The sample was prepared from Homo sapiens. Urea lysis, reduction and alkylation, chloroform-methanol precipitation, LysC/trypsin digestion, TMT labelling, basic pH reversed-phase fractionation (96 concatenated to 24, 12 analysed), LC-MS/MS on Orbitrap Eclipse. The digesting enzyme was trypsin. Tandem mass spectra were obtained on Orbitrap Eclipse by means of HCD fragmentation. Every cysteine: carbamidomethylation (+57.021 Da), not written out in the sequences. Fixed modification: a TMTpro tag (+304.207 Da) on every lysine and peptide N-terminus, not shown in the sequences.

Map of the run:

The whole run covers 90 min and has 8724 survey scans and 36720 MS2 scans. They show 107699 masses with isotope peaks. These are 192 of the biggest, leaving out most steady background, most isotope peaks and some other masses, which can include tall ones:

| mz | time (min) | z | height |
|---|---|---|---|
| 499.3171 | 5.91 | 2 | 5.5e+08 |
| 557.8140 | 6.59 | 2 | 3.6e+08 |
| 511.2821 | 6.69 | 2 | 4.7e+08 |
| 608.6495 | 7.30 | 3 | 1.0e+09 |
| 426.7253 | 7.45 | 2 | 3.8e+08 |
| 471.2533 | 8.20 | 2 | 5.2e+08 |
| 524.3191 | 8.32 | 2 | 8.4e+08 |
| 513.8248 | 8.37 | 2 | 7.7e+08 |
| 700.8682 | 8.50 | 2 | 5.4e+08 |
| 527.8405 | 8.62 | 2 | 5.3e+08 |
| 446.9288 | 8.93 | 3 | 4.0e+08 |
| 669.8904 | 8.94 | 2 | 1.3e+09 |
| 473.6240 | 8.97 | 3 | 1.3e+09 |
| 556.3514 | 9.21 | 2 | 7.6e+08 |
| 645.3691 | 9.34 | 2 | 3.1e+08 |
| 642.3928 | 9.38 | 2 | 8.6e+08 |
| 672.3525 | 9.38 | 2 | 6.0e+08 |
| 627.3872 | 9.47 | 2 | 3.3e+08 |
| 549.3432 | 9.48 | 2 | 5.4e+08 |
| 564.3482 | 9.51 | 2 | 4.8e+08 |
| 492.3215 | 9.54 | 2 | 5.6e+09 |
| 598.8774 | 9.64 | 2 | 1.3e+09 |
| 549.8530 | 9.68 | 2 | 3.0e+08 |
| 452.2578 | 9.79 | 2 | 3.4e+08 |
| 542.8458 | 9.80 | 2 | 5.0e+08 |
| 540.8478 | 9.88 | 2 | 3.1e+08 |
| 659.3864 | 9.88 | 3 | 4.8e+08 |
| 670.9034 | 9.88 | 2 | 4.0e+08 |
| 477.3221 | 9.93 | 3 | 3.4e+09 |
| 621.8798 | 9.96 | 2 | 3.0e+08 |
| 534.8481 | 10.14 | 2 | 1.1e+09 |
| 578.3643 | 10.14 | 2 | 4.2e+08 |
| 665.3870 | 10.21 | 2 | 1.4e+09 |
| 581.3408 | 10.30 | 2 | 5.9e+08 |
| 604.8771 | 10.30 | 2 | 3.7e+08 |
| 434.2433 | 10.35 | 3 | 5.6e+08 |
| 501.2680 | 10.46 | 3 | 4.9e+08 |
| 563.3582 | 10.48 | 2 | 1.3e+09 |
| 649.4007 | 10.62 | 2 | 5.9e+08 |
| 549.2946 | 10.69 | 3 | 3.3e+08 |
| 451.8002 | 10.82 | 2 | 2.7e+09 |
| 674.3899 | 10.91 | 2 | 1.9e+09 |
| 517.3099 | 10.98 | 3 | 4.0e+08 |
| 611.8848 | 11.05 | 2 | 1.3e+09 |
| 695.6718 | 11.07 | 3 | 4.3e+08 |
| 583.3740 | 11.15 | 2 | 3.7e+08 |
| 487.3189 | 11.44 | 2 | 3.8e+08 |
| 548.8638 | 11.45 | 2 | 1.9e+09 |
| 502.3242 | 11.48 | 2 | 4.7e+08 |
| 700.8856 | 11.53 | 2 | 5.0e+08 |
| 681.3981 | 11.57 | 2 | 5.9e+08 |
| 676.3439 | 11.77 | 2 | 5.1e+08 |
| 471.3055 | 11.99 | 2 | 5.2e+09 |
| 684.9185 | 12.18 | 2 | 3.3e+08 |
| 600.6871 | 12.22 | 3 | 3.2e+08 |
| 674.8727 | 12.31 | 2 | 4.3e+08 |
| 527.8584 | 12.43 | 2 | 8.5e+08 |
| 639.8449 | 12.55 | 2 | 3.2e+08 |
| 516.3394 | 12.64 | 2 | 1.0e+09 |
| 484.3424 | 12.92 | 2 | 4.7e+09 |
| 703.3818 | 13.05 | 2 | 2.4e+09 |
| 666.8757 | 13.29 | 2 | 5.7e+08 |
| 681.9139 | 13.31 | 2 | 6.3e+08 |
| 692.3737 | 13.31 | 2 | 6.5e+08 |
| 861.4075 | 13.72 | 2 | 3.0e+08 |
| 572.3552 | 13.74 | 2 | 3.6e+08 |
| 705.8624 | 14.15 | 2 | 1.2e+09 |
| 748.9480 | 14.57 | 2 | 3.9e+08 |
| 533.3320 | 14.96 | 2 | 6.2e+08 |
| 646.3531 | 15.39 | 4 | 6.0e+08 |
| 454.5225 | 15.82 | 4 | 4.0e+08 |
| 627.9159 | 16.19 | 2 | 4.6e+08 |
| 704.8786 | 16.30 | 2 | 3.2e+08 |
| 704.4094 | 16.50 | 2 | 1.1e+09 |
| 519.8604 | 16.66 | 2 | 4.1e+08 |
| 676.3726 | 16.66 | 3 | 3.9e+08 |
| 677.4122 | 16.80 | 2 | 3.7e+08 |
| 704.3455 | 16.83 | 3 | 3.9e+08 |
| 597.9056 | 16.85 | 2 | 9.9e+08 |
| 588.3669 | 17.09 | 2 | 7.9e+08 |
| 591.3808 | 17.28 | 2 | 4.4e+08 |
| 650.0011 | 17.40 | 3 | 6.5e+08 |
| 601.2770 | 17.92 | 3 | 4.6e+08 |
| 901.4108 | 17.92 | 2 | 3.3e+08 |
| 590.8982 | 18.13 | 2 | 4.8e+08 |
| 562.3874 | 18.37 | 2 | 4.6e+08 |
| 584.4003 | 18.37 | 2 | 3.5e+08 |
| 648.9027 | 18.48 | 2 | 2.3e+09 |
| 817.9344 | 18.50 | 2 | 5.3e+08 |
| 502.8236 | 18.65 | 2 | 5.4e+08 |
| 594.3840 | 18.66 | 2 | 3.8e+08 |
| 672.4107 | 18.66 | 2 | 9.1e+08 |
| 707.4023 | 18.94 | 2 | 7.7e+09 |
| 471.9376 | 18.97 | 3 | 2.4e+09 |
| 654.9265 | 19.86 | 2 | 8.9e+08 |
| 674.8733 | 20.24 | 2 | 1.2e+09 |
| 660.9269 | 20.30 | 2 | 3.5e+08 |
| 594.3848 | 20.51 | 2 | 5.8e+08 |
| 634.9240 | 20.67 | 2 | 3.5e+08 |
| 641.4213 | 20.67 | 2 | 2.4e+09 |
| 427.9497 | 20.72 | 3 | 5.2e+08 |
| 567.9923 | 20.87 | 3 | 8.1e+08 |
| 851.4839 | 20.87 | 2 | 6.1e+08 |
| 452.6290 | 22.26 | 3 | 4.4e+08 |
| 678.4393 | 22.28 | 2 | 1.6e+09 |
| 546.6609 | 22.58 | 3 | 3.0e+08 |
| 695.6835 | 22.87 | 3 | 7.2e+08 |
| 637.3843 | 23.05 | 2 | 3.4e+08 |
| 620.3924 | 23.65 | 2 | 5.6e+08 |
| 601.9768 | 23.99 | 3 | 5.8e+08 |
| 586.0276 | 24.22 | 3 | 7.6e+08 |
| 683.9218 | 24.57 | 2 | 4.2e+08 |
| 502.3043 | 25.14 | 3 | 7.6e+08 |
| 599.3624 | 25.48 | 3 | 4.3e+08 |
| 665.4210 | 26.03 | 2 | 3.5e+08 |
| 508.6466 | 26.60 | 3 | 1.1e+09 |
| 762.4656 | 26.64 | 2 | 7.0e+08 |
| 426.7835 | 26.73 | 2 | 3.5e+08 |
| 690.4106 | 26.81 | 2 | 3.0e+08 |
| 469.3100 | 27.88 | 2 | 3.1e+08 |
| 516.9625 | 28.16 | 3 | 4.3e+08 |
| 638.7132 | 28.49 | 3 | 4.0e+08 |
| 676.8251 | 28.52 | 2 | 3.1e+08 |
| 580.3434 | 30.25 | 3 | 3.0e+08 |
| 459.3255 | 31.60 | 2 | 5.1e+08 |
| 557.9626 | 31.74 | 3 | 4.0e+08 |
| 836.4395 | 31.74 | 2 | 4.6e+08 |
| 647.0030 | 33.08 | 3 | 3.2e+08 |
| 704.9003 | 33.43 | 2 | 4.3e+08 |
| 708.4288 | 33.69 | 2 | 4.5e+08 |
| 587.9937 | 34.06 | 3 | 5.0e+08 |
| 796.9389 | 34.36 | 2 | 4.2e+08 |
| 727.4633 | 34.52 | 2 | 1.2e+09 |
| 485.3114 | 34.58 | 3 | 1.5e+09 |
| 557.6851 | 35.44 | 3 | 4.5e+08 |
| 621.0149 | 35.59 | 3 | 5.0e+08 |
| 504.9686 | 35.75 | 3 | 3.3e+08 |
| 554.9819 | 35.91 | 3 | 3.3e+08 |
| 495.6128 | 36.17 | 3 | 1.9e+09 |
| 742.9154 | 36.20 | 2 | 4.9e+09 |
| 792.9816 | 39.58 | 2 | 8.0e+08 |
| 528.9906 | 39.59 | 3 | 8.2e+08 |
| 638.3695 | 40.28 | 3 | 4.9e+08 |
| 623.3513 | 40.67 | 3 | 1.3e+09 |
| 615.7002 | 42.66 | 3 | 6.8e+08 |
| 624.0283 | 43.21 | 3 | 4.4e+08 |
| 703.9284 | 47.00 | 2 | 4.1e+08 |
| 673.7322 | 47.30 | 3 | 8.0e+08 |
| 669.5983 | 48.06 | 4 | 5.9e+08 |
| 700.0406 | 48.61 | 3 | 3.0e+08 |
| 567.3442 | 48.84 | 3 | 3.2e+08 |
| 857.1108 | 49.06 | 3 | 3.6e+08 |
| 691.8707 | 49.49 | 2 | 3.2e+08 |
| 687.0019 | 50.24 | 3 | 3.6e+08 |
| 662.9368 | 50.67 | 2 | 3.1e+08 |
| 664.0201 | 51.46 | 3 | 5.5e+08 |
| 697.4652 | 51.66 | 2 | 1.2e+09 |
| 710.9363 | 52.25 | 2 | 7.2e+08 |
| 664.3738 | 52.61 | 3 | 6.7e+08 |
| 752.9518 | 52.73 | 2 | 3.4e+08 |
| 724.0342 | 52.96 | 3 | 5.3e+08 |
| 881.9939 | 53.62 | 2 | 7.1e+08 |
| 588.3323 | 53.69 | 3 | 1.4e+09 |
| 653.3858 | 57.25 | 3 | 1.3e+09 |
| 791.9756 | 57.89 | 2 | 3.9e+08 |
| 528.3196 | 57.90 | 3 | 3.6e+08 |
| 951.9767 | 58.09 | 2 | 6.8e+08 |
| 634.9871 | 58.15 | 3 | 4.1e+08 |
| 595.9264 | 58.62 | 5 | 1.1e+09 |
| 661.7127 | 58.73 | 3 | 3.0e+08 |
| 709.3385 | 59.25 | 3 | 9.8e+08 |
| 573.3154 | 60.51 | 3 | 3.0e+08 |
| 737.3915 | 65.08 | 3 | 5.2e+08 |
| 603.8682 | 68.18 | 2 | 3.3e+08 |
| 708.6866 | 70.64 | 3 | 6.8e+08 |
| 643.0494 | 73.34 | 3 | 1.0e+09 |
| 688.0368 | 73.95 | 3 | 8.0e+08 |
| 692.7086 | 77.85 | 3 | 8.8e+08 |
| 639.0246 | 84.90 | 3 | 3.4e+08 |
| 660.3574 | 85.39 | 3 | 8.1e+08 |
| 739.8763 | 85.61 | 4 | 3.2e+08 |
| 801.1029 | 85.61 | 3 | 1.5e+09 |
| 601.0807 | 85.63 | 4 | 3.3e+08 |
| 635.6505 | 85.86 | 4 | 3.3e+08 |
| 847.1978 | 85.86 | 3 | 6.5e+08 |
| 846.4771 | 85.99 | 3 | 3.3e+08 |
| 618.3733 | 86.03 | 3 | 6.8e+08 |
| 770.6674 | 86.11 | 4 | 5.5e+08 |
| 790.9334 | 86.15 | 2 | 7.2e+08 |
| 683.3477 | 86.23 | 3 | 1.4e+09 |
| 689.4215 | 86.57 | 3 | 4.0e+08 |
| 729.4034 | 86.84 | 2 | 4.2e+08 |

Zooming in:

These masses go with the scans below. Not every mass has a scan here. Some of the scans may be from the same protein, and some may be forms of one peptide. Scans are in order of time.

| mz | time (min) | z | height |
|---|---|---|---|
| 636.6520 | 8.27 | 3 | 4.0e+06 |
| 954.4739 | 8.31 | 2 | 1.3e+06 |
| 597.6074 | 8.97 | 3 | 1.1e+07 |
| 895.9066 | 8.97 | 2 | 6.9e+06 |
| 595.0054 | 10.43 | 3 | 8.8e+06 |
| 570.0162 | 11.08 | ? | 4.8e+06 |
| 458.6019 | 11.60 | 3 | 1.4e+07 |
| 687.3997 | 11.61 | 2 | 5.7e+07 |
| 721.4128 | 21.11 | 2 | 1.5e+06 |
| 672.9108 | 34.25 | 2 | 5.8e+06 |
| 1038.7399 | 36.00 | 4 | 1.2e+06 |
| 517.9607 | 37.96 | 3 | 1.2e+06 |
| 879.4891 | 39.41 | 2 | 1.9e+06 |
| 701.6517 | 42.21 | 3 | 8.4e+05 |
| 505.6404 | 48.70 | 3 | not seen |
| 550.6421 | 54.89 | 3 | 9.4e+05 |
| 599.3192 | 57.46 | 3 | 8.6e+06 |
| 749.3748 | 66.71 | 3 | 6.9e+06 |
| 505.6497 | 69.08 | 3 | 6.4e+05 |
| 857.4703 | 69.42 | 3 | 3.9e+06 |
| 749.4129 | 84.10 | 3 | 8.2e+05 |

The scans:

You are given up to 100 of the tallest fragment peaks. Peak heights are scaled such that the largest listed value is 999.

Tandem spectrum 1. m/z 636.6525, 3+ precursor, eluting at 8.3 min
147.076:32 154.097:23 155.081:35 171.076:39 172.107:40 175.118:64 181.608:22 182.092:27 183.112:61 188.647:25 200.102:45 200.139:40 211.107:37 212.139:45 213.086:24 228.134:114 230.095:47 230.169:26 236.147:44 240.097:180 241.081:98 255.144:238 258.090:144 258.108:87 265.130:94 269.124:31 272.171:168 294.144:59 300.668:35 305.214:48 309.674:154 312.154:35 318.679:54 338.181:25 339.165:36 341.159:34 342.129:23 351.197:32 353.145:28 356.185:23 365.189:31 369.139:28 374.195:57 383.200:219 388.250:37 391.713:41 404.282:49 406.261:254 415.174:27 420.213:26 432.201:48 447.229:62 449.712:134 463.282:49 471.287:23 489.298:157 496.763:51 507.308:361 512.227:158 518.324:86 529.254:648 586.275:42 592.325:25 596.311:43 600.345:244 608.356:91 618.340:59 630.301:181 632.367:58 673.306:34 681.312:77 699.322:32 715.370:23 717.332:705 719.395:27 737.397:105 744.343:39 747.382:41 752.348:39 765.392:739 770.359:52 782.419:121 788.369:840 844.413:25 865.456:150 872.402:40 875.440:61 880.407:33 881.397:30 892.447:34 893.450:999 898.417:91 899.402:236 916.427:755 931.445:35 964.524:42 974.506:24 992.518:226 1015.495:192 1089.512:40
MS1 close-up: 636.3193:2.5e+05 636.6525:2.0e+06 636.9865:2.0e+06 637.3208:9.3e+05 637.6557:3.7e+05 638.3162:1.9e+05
Peak identities: 172.107 QA-CO internal; 175.118 y1; 200.102 QA internal; 200.139 QV-CO internal; 228.134 QV internal; 230.095 PC-CO internal; 240.097 EQ-H2O internal; 255.144 y2-NH3; 258.090 PC internal; 258.108 EQ internal; 265.130 y4^2+; 272.171 y2; 305.214 cleaved tag; 406.261 b1; 415.174 y3-NH3; 432.201 y3; 449.712 y8-H2O^2+; 489.298 b2-H2O; 507.308 b2; 512.227 y4-NH3; 529.254 y4; 608.356 a3; 618.340 b3-H2O; 630.301 y5; 699.322 y6-H2O; 717.332 y6; 737.397 a4; 747.382 b4-H2O; 765.392 b4; 770.359 y7-H2O; 788.369 y7; 865.456 a5; 875.440 b5-H2O; 893.450 b5; 898.417 y8-H2O; 899.402 y8-NH3; 916.427 y8; 964.524 a6; 974.506 b6-H2O; 992.518 b6; 1015.495 y9
Candidates: {"TTEEQVQASTPCPR": "99%"}
From: Ribosome biogenesis protein BOP1 (BOP1, Q14137)

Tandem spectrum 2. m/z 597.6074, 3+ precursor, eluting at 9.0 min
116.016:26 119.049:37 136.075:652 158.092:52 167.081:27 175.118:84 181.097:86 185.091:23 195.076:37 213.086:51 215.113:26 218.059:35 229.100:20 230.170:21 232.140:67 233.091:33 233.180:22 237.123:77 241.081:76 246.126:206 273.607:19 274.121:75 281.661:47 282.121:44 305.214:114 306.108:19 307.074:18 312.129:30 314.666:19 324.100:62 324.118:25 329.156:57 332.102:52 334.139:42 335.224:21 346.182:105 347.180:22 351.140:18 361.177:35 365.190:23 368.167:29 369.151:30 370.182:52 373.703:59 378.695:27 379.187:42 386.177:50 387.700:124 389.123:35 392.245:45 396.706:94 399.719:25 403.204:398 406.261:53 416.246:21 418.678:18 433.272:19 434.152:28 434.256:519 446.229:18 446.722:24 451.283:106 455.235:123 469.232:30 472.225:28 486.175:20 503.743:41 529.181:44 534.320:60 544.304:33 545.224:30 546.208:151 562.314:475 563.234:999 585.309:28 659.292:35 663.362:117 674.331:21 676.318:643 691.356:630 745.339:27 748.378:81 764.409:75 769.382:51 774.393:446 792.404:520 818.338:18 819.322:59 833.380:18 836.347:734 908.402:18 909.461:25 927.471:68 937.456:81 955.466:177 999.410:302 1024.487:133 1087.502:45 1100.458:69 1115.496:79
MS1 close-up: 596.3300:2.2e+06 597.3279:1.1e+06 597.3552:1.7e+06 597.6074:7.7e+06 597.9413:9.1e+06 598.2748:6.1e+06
Peak identities: 136.075 Imm-Y; 158.092 y1-NH3; 175.118 y1; 215.113 y2-NH3; 218.059 CG internal; 232.140 y2; 246.126 CI-CO internal; 273.607 y5-NH3^2+; 274.121 CI internal; 282.121 y5^2+; 305.214 cleaved tag; 324.100 YC internal; 329.156 y3-NH3; 332.102 CGN internal; 346.182 y3; 386.177 y4-NH3; 389.123 CGNG internal; 403.204 y4; 406.261 a1; 418.678 y7^2+; 434.152 CIC internal; 434.256 b1; 534.320 a2; 544.304 b2-H2O; 546.208 y5-NH3; 562.314 b2; 563.234 y5; 659.292 y6-NH3; 663.362 a3; 674.331 b3-NH3; 676.318 y6; 691.356 b3; 764.409 a4; 774.393 b4-H2O; 792.404 b4; 819.322 y7-NH3; 836.347 y7; 927.471 a5; 937.456 b5-H2O; 955.466 b5; 999.410 y8; 1087.502 a6; 1100.458 y9; 1115.496 b6
Candidates: {"EQETYCICGNGR": "99%"}
From: Alpha-2-macroglobulin (A2M, Q7SIH1, Bos taurus), a common contaminant

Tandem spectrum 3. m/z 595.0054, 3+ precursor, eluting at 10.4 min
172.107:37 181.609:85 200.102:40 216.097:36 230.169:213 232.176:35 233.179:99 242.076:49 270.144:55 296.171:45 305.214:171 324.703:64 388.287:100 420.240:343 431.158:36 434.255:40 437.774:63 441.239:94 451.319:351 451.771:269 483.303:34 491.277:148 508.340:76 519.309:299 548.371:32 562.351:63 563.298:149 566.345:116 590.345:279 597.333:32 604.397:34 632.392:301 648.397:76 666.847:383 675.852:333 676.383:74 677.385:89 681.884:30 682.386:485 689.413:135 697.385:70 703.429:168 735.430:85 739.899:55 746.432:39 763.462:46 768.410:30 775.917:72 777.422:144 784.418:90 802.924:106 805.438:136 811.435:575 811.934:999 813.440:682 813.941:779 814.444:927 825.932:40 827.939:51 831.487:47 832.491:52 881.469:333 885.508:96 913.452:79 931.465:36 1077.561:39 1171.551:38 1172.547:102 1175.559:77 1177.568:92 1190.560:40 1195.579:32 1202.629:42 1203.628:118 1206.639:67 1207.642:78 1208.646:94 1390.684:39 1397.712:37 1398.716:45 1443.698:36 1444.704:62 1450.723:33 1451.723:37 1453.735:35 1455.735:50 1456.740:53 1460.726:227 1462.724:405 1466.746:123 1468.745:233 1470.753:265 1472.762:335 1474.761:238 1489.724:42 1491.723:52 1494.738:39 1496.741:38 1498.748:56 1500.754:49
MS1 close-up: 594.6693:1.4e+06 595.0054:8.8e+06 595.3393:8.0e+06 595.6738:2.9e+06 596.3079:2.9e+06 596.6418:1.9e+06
Peak identities: 305.214 cleaved tag; 420.240 b1; 431.158 PSMD internal; 441.239 y5^2+; 451.319 y1; 451.771 b6^2+; 491.277 b2; 562.351 a3; 566.345 y2; 590.345 b3; 597.333 y8^2+; 666.847 b10^2+; 682.386 y10^2+; 689.413 b4; 697.385 y3; 746.432 b5; 784.418 y4; 881.469 y5; 885.508 b6-NH3; 1077.561 y7-NH3
Candidates: {"DAVVGRPSMDK": "99%"}
From: Atlastin-3 (ATL3, Q6DD88)

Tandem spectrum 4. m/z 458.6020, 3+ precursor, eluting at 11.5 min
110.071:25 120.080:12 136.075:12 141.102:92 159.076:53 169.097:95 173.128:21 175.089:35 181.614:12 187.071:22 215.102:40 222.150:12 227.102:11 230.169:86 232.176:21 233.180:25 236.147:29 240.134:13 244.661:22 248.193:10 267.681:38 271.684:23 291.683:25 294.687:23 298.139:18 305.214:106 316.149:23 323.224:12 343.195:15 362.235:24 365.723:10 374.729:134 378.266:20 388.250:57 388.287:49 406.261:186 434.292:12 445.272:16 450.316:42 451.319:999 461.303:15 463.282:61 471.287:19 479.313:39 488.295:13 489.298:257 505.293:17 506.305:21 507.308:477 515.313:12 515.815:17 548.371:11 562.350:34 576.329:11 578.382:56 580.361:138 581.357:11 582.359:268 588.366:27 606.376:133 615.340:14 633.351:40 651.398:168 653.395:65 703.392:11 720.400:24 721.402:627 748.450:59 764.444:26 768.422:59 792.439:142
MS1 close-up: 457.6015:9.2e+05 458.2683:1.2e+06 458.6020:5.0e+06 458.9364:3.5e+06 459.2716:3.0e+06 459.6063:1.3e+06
Peak identities: 159.076 DA-CO internal; 187.071 DA internal; 215.102 VD internal; 291.683 y2^2+; 298.139 TVD-H2O internal; 305.214 cleaved tag; 316.149 TVD internal; 378.266 a1; 406.261 b1; 434.292 y1-NH3; 451.319 y1; 479.313 a2; 489.298 b2-H2O; 507.308 b2; 578.382 a3; 582.359 y2; 588.366 b3-H2O; 606.376 b3; 653.395 y3; 703.392 b4-H2O; 721.402 b4; 764.444 a5; 768.422 y4; 792.439 b5
Candidates: {"TTVDAMK": "99%"}
From: Charged multivesicular body protein 5 (CHMP5, Q9NZZ3)

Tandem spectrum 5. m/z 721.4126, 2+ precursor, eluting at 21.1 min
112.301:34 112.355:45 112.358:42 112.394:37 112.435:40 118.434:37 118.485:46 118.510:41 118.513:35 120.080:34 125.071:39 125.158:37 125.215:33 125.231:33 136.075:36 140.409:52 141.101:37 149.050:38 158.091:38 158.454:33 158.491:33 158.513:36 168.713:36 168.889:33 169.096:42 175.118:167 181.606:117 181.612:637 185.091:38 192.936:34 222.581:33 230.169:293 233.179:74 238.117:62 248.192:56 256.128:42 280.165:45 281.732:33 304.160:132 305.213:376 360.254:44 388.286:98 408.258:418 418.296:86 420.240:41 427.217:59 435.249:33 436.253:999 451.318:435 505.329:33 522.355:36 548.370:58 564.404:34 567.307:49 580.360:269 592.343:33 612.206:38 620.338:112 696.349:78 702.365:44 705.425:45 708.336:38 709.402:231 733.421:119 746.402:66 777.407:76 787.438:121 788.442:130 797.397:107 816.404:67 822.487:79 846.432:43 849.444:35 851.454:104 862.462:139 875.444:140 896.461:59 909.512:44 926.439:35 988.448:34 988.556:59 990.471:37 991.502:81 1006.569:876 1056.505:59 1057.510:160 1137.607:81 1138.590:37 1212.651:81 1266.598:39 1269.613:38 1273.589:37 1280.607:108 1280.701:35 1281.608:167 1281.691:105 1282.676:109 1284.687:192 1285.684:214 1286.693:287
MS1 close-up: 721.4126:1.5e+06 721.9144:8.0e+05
Peak identities: 305.213 cleaved tag; 408.258 a1; 427.217 PSIE internal; 436.253 b1; 451.318 y1; 580.360 y2; 592.343 a3; 620.338 b3; 705.425 a4; 709.402 y3; 733.421 b4; 822.487 y4; 862.462 b5; 909.512 y5; 988.556 y6-H2O; 991.502 b6; 1006.569 y6
Candidates: {"MPSIEEK": "99%"}
From: Zinc finger protein 462 (ZNF462, Q96JM2)

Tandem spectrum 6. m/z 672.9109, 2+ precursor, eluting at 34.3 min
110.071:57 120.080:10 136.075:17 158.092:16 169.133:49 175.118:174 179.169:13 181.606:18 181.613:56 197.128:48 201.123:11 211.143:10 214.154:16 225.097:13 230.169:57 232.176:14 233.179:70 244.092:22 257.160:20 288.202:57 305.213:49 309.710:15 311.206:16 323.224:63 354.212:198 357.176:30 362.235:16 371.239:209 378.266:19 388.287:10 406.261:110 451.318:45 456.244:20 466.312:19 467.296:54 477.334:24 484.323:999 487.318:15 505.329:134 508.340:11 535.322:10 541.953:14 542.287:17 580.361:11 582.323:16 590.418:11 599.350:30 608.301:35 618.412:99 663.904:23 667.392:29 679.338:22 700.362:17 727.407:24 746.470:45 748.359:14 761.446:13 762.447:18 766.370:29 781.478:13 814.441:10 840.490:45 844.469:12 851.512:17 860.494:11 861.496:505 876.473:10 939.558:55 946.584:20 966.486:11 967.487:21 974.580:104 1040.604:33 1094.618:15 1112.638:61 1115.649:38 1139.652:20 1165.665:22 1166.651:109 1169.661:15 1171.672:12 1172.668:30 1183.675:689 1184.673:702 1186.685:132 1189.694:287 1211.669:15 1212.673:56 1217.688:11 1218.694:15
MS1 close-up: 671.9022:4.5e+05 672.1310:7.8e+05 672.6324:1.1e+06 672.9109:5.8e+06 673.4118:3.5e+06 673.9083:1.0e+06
Peak identities: 158.092 y1-NH3; 169.133 PV-CO internal; 175.118 y1; 197.128 PV internal; 211.143 IP internal; 244.092 QD internal; 257.160 y2-NH3; 305.213 cleaved tag; 354.212 y3-NH3; 357.176 LQD internal; 371.239 y3; 378.266 a1; 406.261 b1; 456.244 VLQD internal; 466.312 y4-H2O; 467.296 y4-NH3; 477.334 a2; 484.323 y4; 487.318 b2-H2O; 505.329 b2; 582.323 y5-NH3; 590.418 a3; 599.350 y5; 618.412 b3; 663.904 parent-H2O^2+; 727.407 y6; 746.470 b4; 840.490 y7; 844.469 b5-NH3; 861.496 b5; 939.558 y8; 946.584 a6; 974.580 b6
Candidates: {"TVLQDIPVR": "99%"}
From: Alpha-2-macroglobulin (A2M, Q7SIH1, Bos taurus), a common contaminant

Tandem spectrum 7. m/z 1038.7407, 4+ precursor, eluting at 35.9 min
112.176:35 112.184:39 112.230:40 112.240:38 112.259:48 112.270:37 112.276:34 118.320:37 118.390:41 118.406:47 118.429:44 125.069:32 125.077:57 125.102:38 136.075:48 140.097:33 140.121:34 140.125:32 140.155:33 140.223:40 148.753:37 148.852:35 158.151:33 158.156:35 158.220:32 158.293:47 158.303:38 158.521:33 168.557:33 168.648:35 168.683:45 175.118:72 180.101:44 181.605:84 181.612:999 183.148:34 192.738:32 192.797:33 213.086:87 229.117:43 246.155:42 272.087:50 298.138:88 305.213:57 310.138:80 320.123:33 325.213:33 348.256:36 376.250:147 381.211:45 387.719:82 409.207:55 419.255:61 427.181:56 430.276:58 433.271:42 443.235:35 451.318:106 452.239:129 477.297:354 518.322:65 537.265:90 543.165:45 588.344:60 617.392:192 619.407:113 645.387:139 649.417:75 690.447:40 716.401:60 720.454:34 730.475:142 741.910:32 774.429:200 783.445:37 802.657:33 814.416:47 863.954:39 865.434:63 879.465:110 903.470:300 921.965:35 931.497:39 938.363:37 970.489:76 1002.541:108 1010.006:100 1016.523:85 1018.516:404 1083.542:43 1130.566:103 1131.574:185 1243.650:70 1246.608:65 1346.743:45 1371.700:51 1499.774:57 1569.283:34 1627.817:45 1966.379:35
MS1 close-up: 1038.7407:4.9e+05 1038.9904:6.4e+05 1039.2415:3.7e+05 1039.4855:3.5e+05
Peak identities: 136.075 Imm-Y; 175.118 y1; 246.155 y2; 298.138 PAE internal; 305.213 cleaved tag; 310.138 PPD internal; 348.256 a1; 376.250 b1; 409.207 PPDV internal; 427.181 PAEE internal; 430.276 y4; 477.297 b2; 537.265 PPDVQ internal; 588.344 y6; 617.392 a4; 645.387 b4; 716.401 y7; 774.429 b5; 814.416 y14^2+; 863.954 y15^2+; 879.465 y8; 903.470 b6; 1002.541 b7; 1010.006 y18-NH3^2+; 1016.523 y9; 1018.516 y18^2+; 1130.566 y10; 1131.574 b8; 1243.650 y11; 1246.608 b9; 1371.700 y12; 1499.774 y13; 1627.817 y14
Candidates: {"ATPAEEVEDSNDSSYSEPPDVQQQLNHYQSAALAR via the M+1 peak": "98%"}
From: Zinc finger protein 462 (ZNF462, Q96JM2)

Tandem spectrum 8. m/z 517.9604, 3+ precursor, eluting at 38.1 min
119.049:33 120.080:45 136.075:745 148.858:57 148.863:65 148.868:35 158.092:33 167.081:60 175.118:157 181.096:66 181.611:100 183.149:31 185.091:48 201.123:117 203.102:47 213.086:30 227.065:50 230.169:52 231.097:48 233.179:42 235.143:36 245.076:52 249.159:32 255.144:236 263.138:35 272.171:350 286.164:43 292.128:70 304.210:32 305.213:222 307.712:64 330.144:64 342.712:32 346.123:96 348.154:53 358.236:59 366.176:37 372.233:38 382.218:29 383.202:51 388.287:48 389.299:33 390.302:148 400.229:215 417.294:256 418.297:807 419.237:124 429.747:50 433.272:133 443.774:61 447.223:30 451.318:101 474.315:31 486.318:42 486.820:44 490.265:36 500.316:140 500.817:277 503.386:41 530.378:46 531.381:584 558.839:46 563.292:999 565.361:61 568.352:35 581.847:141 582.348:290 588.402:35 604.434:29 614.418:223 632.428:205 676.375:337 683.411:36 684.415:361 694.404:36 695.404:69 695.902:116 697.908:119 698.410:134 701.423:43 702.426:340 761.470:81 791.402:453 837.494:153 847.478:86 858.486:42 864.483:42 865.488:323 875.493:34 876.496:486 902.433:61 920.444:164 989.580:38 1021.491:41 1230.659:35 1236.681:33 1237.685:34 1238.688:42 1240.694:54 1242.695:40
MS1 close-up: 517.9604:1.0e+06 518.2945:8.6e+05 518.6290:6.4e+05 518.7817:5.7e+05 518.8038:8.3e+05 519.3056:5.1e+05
Peak identities: 136.075 Imm-Y; 158.092 y1-NH3; 175.118 y1; 203.102 TE-CO internal; 213.086 TE-H2O internal; 227.065 ED-H2O internal; 231.097 TE internal; 245.076 ED internal; 255.144 y2-NH3; 272.171 y2; 292.128 YQ internal; 305.213 cleaved tag; 346.123 TED internal; 382.218 y3-H2O; 383.202 y3-NH3; 390.302 a1; 400.229 y3; 418.297 b1; 503.386 a2; 531.381 b2; 563.292 y4; 604.434 a3; 614.418 b3-H2O; 632.428 b3; 676.375 y5; 761.470 b4; 791.402 y6; 858.486 b5-H2O; 876.496 b5; 902.433 y7-H2O; 920.444 y7; 989.580 b6; 1021.491 y8
Candidates: {"LLTEDIYQPR": "99%"}
From: Alpha-2-macroglobulin (A2M, Q7SIH1, Bos taurus), a common contaminant

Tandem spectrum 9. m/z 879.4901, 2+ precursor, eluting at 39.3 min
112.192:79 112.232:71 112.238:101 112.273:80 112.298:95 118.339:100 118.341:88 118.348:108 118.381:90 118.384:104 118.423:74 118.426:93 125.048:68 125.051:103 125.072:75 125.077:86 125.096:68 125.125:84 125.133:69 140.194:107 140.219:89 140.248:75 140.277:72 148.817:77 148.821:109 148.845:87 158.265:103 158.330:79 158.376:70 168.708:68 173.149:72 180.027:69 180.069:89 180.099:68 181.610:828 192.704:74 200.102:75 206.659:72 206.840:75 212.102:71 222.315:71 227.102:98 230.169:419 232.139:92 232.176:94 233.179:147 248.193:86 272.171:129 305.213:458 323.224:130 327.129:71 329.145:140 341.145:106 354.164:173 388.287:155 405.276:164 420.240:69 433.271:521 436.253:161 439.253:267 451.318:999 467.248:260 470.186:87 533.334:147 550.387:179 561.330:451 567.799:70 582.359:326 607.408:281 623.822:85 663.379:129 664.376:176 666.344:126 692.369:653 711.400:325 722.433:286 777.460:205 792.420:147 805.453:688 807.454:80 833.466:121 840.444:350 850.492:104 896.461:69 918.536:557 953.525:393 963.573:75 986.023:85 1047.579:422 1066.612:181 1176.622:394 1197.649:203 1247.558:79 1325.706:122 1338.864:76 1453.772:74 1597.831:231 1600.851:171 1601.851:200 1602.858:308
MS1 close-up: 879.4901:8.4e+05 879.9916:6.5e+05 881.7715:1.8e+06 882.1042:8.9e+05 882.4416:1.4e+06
Peak identities: 305.213 cleaved tag; 405.276 a1; 433.271 b1; 451.318 y1; 533.334 a2; 561.330 b2; 582.359 y2; 664.376 a3; 692.369 b3; 711.400 y3; 777.460 a4; 805.453 b4; 840.444 y4; 918.536 b5; 953.525 y5; 1047.579 b6; 1066.612 y6; 1176.622 b7; 1197.649 y7; 1325.706 y8
Candidates: {"QQMILEEMK": "99%"}
From: Bromodomain adjacent to zinc finger domain protein 2A (BAZ2A, Q9UIF9)

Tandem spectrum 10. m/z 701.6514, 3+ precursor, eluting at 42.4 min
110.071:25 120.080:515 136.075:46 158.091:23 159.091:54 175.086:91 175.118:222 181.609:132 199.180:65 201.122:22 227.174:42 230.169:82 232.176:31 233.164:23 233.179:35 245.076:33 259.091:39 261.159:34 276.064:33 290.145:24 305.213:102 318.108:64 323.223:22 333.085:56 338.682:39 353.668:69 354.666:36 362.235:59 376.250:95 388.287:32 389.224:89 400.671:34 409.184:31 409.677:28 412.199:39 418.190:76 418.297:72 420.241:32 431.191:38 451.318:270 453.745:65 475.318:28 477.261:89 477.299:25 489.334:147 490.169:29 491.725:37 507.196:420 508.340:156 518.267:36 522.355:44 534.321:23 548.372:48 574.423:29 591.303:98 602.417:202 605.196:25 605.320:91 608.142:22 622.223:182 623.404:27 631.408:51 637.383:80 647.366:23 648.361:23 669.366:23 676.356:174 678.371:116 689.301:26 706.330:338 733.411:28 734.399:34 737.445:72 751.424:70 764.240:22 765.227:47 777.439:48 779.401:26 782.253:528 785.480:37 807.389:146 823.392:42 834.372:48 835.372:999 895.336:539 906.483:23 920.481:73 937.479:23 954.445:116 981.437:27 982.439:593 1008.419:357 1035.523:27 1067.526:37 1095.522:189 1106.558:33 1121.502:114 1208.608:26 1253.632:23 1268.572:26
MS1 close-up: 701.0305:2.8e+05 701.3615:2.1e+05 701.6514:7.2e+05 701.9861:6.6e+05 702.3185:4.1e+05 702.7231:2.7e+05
Peak identities: 120.080 Imm-F; 158.091 y1-NH3; 175.118 y1; 199.180 LL-CO internal; 227.174 LL internal; 233.164 FL-CO internal; 245.076 DE internal; 261.159 FL internal; 276.064 CD internal; 290.145 y2; 305.213 cleaved tag; 333.085 CDG internal; 362.235 b1; 477.261 b2; 490.169 y4-NH3; 507.196 y4; 591.303 b3; 605.196 y5-NH3; 622.223 y5; 689.301 b4-NH3; 706.330 b4; 764.240 y6-H2O; 765.227 y6-NH3; 782.253 y6; 835.372 b5; 895.336 y7; 954.445 a6; 982.439 b6; 1008.419 y8; 1067.526 a7; 1095.522 b7; 1121.502 y9; 1208.608 b8; 1268.572 y10
Candidates: {"GDNDEFLLLCDGCDR": "99%"}
From: Bromodomain adjacent to zinc finger domain protein 2A (BAZ2A, Q9UIF9)

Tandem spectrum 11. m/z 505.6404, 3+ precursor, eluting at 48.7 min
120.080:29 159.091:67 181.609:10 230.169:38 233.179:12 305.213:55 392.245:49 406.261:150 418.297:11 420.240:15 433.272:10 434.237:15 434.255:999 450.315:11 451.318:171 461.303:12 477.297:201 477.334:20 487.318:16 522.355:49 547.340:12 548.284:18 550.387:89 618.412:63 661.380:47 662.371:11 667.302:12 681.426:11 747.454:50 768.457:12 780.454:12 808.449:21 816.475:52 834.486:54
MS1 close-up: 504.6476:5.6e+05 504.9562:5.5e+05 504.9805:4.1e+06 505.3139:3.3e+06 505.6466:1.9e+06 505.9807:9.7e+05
Peak identities: 305.213 cleaved tag; 392.245 b1; 451.318 y1; 477.334 a2; 487.318 b2-H2O; 550.387 y2; 618.412 b3; 681.426 y3; 747.454 b4; 768.457 y4; 816.475 b5-H2O; 834.486 b5
Candidates: {"SILESMVK": "99%"}
From: Zinc finger protein 462 (ZNF462, Q96JM2)

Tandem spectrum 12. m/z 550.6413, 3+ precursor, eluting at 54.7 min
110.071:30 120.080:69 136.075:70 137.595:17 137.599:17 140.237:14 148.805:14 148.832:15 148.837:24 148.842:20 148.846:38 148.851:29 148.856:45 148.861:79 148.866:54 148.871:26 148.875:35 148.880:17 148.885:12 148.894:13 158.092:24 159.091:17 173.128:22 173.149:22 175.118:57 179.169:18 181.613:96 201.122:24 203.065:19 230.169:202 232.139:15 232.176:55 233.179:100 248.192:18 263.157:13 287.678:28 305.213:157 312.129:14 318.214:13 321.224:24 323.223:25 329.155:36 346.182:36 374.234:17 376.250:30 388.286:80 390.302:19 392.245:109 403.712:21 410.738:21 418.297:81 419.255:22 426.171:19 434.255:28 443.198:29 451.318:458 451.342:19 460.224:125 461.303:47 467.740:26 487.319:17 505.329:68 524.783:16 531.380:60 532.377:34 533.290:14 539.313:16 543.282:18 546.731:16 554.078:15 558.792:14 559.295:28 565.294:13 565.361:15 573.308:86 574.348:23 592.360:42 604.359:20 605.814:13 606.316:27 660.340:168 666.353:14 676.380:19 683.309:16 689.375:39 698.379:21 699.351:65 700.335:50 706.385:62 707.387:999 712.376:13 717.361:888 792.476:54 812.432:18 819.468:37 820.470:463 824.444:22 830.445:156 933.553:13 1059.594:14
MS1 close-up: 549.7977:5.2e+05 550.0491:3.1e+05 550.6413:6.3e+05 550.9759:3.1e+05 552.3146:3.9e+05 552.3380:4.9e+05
Peak identities: 158.092 y1-NH3; 173.128 IS-CO internal; 175.118 y1; 201.122 IS internal; 203.065 SD internal; 232.139 y2; 305.213 cleaved tag; 329.155 y3-NH3; 346.182 y3; 392.245 b1; 443.198 y4-NH3; 460.224 y4; 487.319 b2-H2O; 505.329 b2; 573.308 y5; 574.348 b3-H2O; 592.360 b3; 660.340 y6; 689.375 b4-H2O; 699.351 y7-H2O; 700.335 y7-NH3; 707.387 b4; 717.361 y7; 792.476 a5; 812.432 y8-H2O; 820.470 b5; 830.445 y8; 933.553 b6; 1059.594 b8-H2O
Candidates: {"SISDLIGSLNNGR": "99%"}
From: DNA repair endonuclease XPF (ERCC4, Q92889)

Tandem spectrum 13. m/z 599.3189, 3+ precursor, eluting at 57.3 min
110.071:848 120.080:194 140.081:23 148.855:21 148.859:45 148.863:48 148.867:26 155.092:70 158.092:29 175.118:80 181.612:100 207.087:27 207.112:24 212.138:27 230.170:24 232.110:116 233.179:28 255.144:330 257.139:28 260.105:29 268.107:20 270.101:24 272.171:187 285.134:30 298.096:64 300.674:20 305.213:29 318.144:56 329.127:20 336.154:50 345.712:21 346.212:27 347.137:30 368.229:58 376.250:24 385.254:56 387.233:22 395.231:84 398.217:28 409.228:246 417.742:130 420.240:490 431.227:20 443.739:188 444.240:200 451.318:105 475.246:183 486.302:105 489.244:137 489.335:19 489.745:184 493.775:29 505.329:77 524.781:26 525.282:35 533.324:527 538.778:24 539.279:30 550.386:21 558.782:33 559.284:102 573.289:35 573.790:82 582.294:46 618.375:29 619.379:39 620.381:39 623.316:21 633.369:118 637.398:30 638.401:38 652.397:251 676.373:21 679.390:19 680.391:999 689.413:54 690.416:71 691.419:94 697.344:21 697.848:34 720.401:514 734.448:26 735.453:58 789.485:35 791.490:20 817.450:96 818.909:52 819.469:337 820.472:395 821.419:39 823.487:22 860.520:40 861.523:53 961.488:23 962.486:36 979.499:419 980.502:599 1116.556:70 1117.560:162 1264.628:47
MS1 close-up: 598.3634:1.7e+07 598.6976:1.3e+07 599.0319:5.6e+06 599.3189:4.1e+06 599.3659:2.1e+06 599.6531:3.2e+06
Peak identities: 110.071 Imm-H; 120.080 Imm-F; 158.092 y1-NH3; 175.118 y1; 232.110 CV-CO internal; 255.144 y2-NH3; 257.139 FH-CO internal; 260.105 CV internal; 270.101 HC-CO internal; 272.171 y2; 285.134 FH internal; 298.096 HC internal; 305.213 cleaved tag; 318.144 SFT-H2O internal; 329.127 CVS-H2O internal; 336.154 SFT internal; 347.137 CVS internal; 368.229 y3-NH3; 385.254 y3; 398.217 LFH internal; 409.228 b4^2+; 420.240 b1; 486.302 y4; 489.244 b5^2+; 505.329 a2; 533.324 b2; 538.778 b6^2+; 539.279 b6^2+ isotope; 558.782 y9^2+; 573.289 b7-H2O^2+; 582.294 b7^2+; 623.316 y10-H2O^2+; 633.369 y5; 652.397 a3; 680.391 b3; 697.344 b9-H2O^2+; 697.848 b9-H2O^2+ isotope; 720.401 y6; 817.450 b4; 819.469 y7; 961.488 y8-H2O; 979.499 y8; 1116.556 y9
Candidates: {"DLFHCVSFTLPR": "99%"}
From: Alpha-2-macroglobulin (A2M, Q7SIH1, Bos taurus), a common contaminant

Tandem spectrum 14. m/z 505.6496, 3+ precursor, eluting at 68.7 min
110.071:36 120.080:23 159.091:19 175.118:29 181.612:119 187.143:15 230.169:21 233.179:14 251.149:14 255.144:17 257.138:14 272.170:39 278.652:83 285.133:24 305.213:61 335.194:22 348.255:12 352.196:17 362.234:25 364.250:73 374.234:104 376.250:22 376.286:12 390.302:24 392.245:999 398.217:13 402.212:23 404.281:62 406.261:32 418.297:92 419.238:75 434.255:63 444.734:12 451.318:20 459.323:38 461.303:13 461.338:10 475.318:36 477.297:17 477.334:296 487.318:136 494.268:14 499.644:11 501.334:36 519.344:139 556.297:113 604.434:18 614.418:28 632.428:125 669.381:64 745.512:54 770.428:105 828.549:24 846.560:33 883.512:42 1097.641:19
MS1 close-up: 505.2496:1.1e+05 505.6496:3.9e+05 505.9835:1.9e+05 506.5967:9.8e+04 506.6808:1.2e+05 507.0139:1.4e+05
Peak identities: 110.071 Imm-H; 120.080 Imm-F; 175.118 y1; 255.144 y2-NH3; 272.170 y2; 278.652 y4^2+; 305.213 cleaved tag; 335.194 y5^2+; 352.196 TLH internal; 390.302 a1; 398.217 LHF internal; 402.212 y3-NH3; 418.297 b1; 419.238 y3; 499.644 parent-H2O^3+; 501.334 b2-H2O; 519.344 b2; 556.297 y4; 604.434 a3; 614.418 b3-H2O; 632.428 b3; 669.381 y5; 745.512 b4; 770.428 y6; 828.549 b5-H2O; 846.560 b5; 883.512 y7; 1097.641 y9
Candidates: {"LTLLTLHFPR": "99%"}
From: DNA repair endonuclease XPF (ERCC4, Q92889)

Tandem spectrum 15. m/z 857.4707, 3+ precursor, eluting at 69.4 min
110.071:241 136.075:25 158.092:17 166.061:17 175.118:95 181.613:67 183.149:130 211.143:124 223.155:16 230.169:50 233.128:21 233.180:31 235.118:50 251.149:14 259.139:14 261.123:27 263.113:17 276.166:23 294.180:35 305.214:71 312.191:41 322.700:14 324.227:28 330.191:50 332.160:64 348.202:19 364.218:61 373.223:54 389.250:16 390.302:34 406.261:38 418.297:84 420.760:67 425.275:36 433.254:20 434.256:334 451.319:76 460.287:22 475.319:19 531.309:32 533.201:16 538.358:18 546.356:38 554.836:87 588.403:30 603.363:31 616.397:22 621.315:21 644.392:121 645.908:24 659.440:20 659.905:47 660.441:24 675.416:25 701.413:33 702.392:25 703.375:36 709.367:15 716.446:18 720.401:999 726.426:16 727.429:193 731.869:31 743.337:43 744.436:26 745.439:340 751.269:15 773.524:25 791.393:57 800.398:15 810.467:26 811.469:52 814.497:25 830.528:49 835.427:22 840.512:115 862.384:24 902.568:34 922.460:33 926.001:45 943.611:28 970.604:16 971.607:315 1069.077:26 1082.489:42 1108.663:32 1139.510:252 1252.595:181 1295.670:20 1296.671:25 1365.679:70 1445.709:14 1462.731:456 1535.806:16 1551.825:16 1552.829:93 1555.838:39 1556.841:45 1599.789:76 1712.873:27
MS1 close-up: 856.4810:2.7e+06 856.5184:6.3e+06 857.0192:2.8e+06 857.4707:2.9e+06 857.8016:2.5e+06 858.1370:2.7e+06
Peak identities: 110.071 Imm-H; 136.075 Imm-Y; 158.092 y1-NH3; 175.118 y1; 183.149 PL-CO internal; 211.143 PL internal; 223.155 IH-CO internal; 233.128 PY-CO internal; 235.118 HP internal; 251.149 IH internal; 259.139 y2-NH3; 261.123 PY internal; 276.166 y2; 294.180 PLT-H2O internal; 305.214 cleaved tag; 312.191 PLT internal; 324.227 PLL internal; 332.160 PYA internal; 348.202 IHP internal; 389.250 y3; 406.261 a1; 425.275 PLTI internal; 434.256 b1; 460.287 y4; 531.309 b2; 538.358 PLTII internal; 554.836 b7^2+; 603.363 b8^2+; 616.397 a3; 644.392 b3; 659.905 b9^2+; 675.416 PLTIIH internal; 702.392 y6-H2O; 703.375 y6-NH3; 716.446 b10^2+; 720.401 y6; 727.429 b4-H2O; 731.869 y13^2+; 745.439 b4; 791.393 y14-H2O^2+; 800.398 y14^2+; 835.427 y7; 840.512 b5-H2O; 922.460 y8; 926.001 b14^2+; 943.611 a6; 971.607 b6; 1069.077 y19^2+; 1082.489 y9; 1108.663 b7; 1139.510 y10; 1252.595 y11; 1365.679 y12; 1445.709 y13-NH3; 1462.731 y13; 1599.789 y14; 1712.873 y15
Candidates: {"EPLTIIHPLLGCSDPYALTR": "99%"}
From: DNA repair endonuclease XPF (ERCC4, Q92889)

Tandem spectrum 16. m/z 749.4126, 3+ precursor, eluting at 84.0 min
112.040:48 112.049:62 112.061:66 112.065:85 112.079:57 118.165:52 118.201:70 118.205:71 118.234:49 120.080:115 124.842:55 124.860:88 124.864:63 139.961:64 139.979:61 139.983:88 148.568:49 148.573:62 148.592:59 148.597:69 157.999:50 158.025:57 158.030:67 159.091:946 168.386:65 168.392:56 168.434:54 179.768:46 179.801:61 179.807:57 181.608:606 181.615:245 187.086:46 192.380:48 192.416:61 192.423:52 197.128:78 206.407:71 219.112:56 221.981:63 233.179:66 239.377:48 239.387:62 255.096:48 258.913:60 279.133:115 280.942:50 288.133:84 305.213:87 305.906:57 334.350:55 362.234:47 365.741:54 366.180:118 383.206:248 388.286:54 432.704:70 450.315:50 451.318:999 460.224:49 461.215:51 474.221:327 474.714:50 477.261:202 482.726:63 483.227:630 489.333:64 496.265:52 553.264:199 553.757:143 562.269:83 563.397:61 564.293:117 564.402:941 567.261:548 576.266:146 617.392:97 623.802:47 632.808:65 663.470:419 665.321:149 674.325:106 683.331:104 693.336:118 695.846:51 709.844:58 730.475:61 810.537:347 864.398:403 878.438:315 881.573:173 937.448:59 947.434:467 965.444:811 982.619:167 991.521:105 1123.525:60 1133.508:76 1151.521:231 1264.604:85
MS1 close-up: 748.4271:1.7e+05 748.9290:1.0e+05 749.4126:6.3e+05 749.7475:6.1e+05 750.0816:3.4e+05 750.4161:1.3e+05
Peak identities: 120.080 Imm-F; 159.091 Imm-W; 219.112 AF internal; 288.133 TW internal; 305.213 cleaved tag; 362.234 b1; 451.318 y1; 477.261 b2; 564.293 b3; 564.402 y2; 663.470 y3; 693.336 b4; 810.537 y4; 864.398 b6; 881.573 y5; 937.448 a7; 947.434 b7-H2O; 965.444 b7; 982.619 y6; 1123.525 a8; 1133.508 b8-H2O; 1151.521 b8; 1264.604 b9
Candidates: {"GN[Deamidated]SEGNTWLTAFVLK": "99%"}
From: Alpha-2-macroglobulin (A2M, Q7SIH1, Bos taurus), a common contaminant

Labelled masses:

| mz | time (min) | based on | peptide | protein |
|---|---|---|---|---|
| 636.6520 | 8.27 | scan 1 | TTEEQVQASTPCPR | BOP1 |
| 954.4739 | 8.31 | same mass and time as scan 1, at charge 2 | TTEEQVQASTPCPR | BOP1 |
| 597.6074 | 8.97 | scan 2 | EQETYCICGNGR | A2M of Bos taurus, a contaminant |
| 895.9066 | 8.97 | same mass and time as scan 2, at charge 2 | EQETYCICGNGR | A2M of Bos taurus, a contaminant |
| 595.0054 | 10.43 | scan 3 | DAVVGRPSMDK | ATL3 |
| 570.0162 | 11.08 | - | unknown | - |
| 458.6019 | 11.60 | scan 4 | TTVDAMK | CHMP5 |
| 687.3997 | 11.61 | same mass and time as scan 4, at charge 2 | TTVDAMK | CHMP5 |
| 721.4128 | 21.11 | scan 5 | MPSIEEK | ZNF462 |
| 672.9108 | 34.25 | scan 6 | TVLQDIPVR | A2M of Bos taurus, a contaminant |
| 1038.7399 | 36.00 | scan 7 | ATPAEEVEDSNDSSYSEPPDVQQQLNHYQSAALAR via the M+1 peak | ZNF462 |
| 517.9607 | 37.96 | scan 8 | LLTEDIYQPR | A2M of Bos taurus, a contaminant |
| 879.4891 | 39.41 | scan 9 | QQMILEEMK | BAZ2A |
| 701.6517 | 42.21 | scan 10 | GDNDEFLLLCDGCDR | BAZ2A |
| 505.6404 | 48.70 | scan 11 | SILESMVK | ZNF462 |
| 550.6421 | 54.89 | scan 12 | SISDLIGSLNNGR | ERCC4 |
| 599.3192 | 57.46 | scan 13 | DLFHCVSFTLPR | A2M of Bos taurus, a contaminant |
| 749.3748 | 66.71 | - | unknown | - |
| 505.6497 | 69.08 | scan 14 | LTLLTLHFPR | ERCC4 |
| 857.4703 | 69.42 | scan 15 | EPLTIIHPLLGCSDPYALTR | ERCC4 |
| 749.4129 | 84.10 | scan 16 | GN[Deamidated]SEGNTWLTAFVLK | A2M of Bos taurus, a contaminant |

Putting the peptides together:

- Scans 2, 6, 8, 13 and 16: 5 peptides of Alpha-2-macroglobulin (A2M, Q7SIH1, Bos taurus), a common contaminant. These scans cover residues 82-93, 843-854, 1070-1084, 1228-1237 and 1468-1476 of its 1510 residues.
- Scans 5, 7 and 11: 3 peptides of Zinc finger protein 462 (ZNF462, Q96JM2). These scans cover residues 227-234, 2132-2166 and 2463-2469 of its 2506 residues.
- Scans 9 and 10: 2 peptides of Bromodomain adjacent to zinc finger domain protein 2A (BAZ2A, Q9UIF9). These scans cover residues 813-821 and 1685-1699 of its 1905 residues.
- Scans 12, 14 and 15: 3 peptides of DNA repair endonuclease XPF (ERCC4, Q92889). These scans cover residues 549-568, 728-740 and 788-797 of its 916 residues.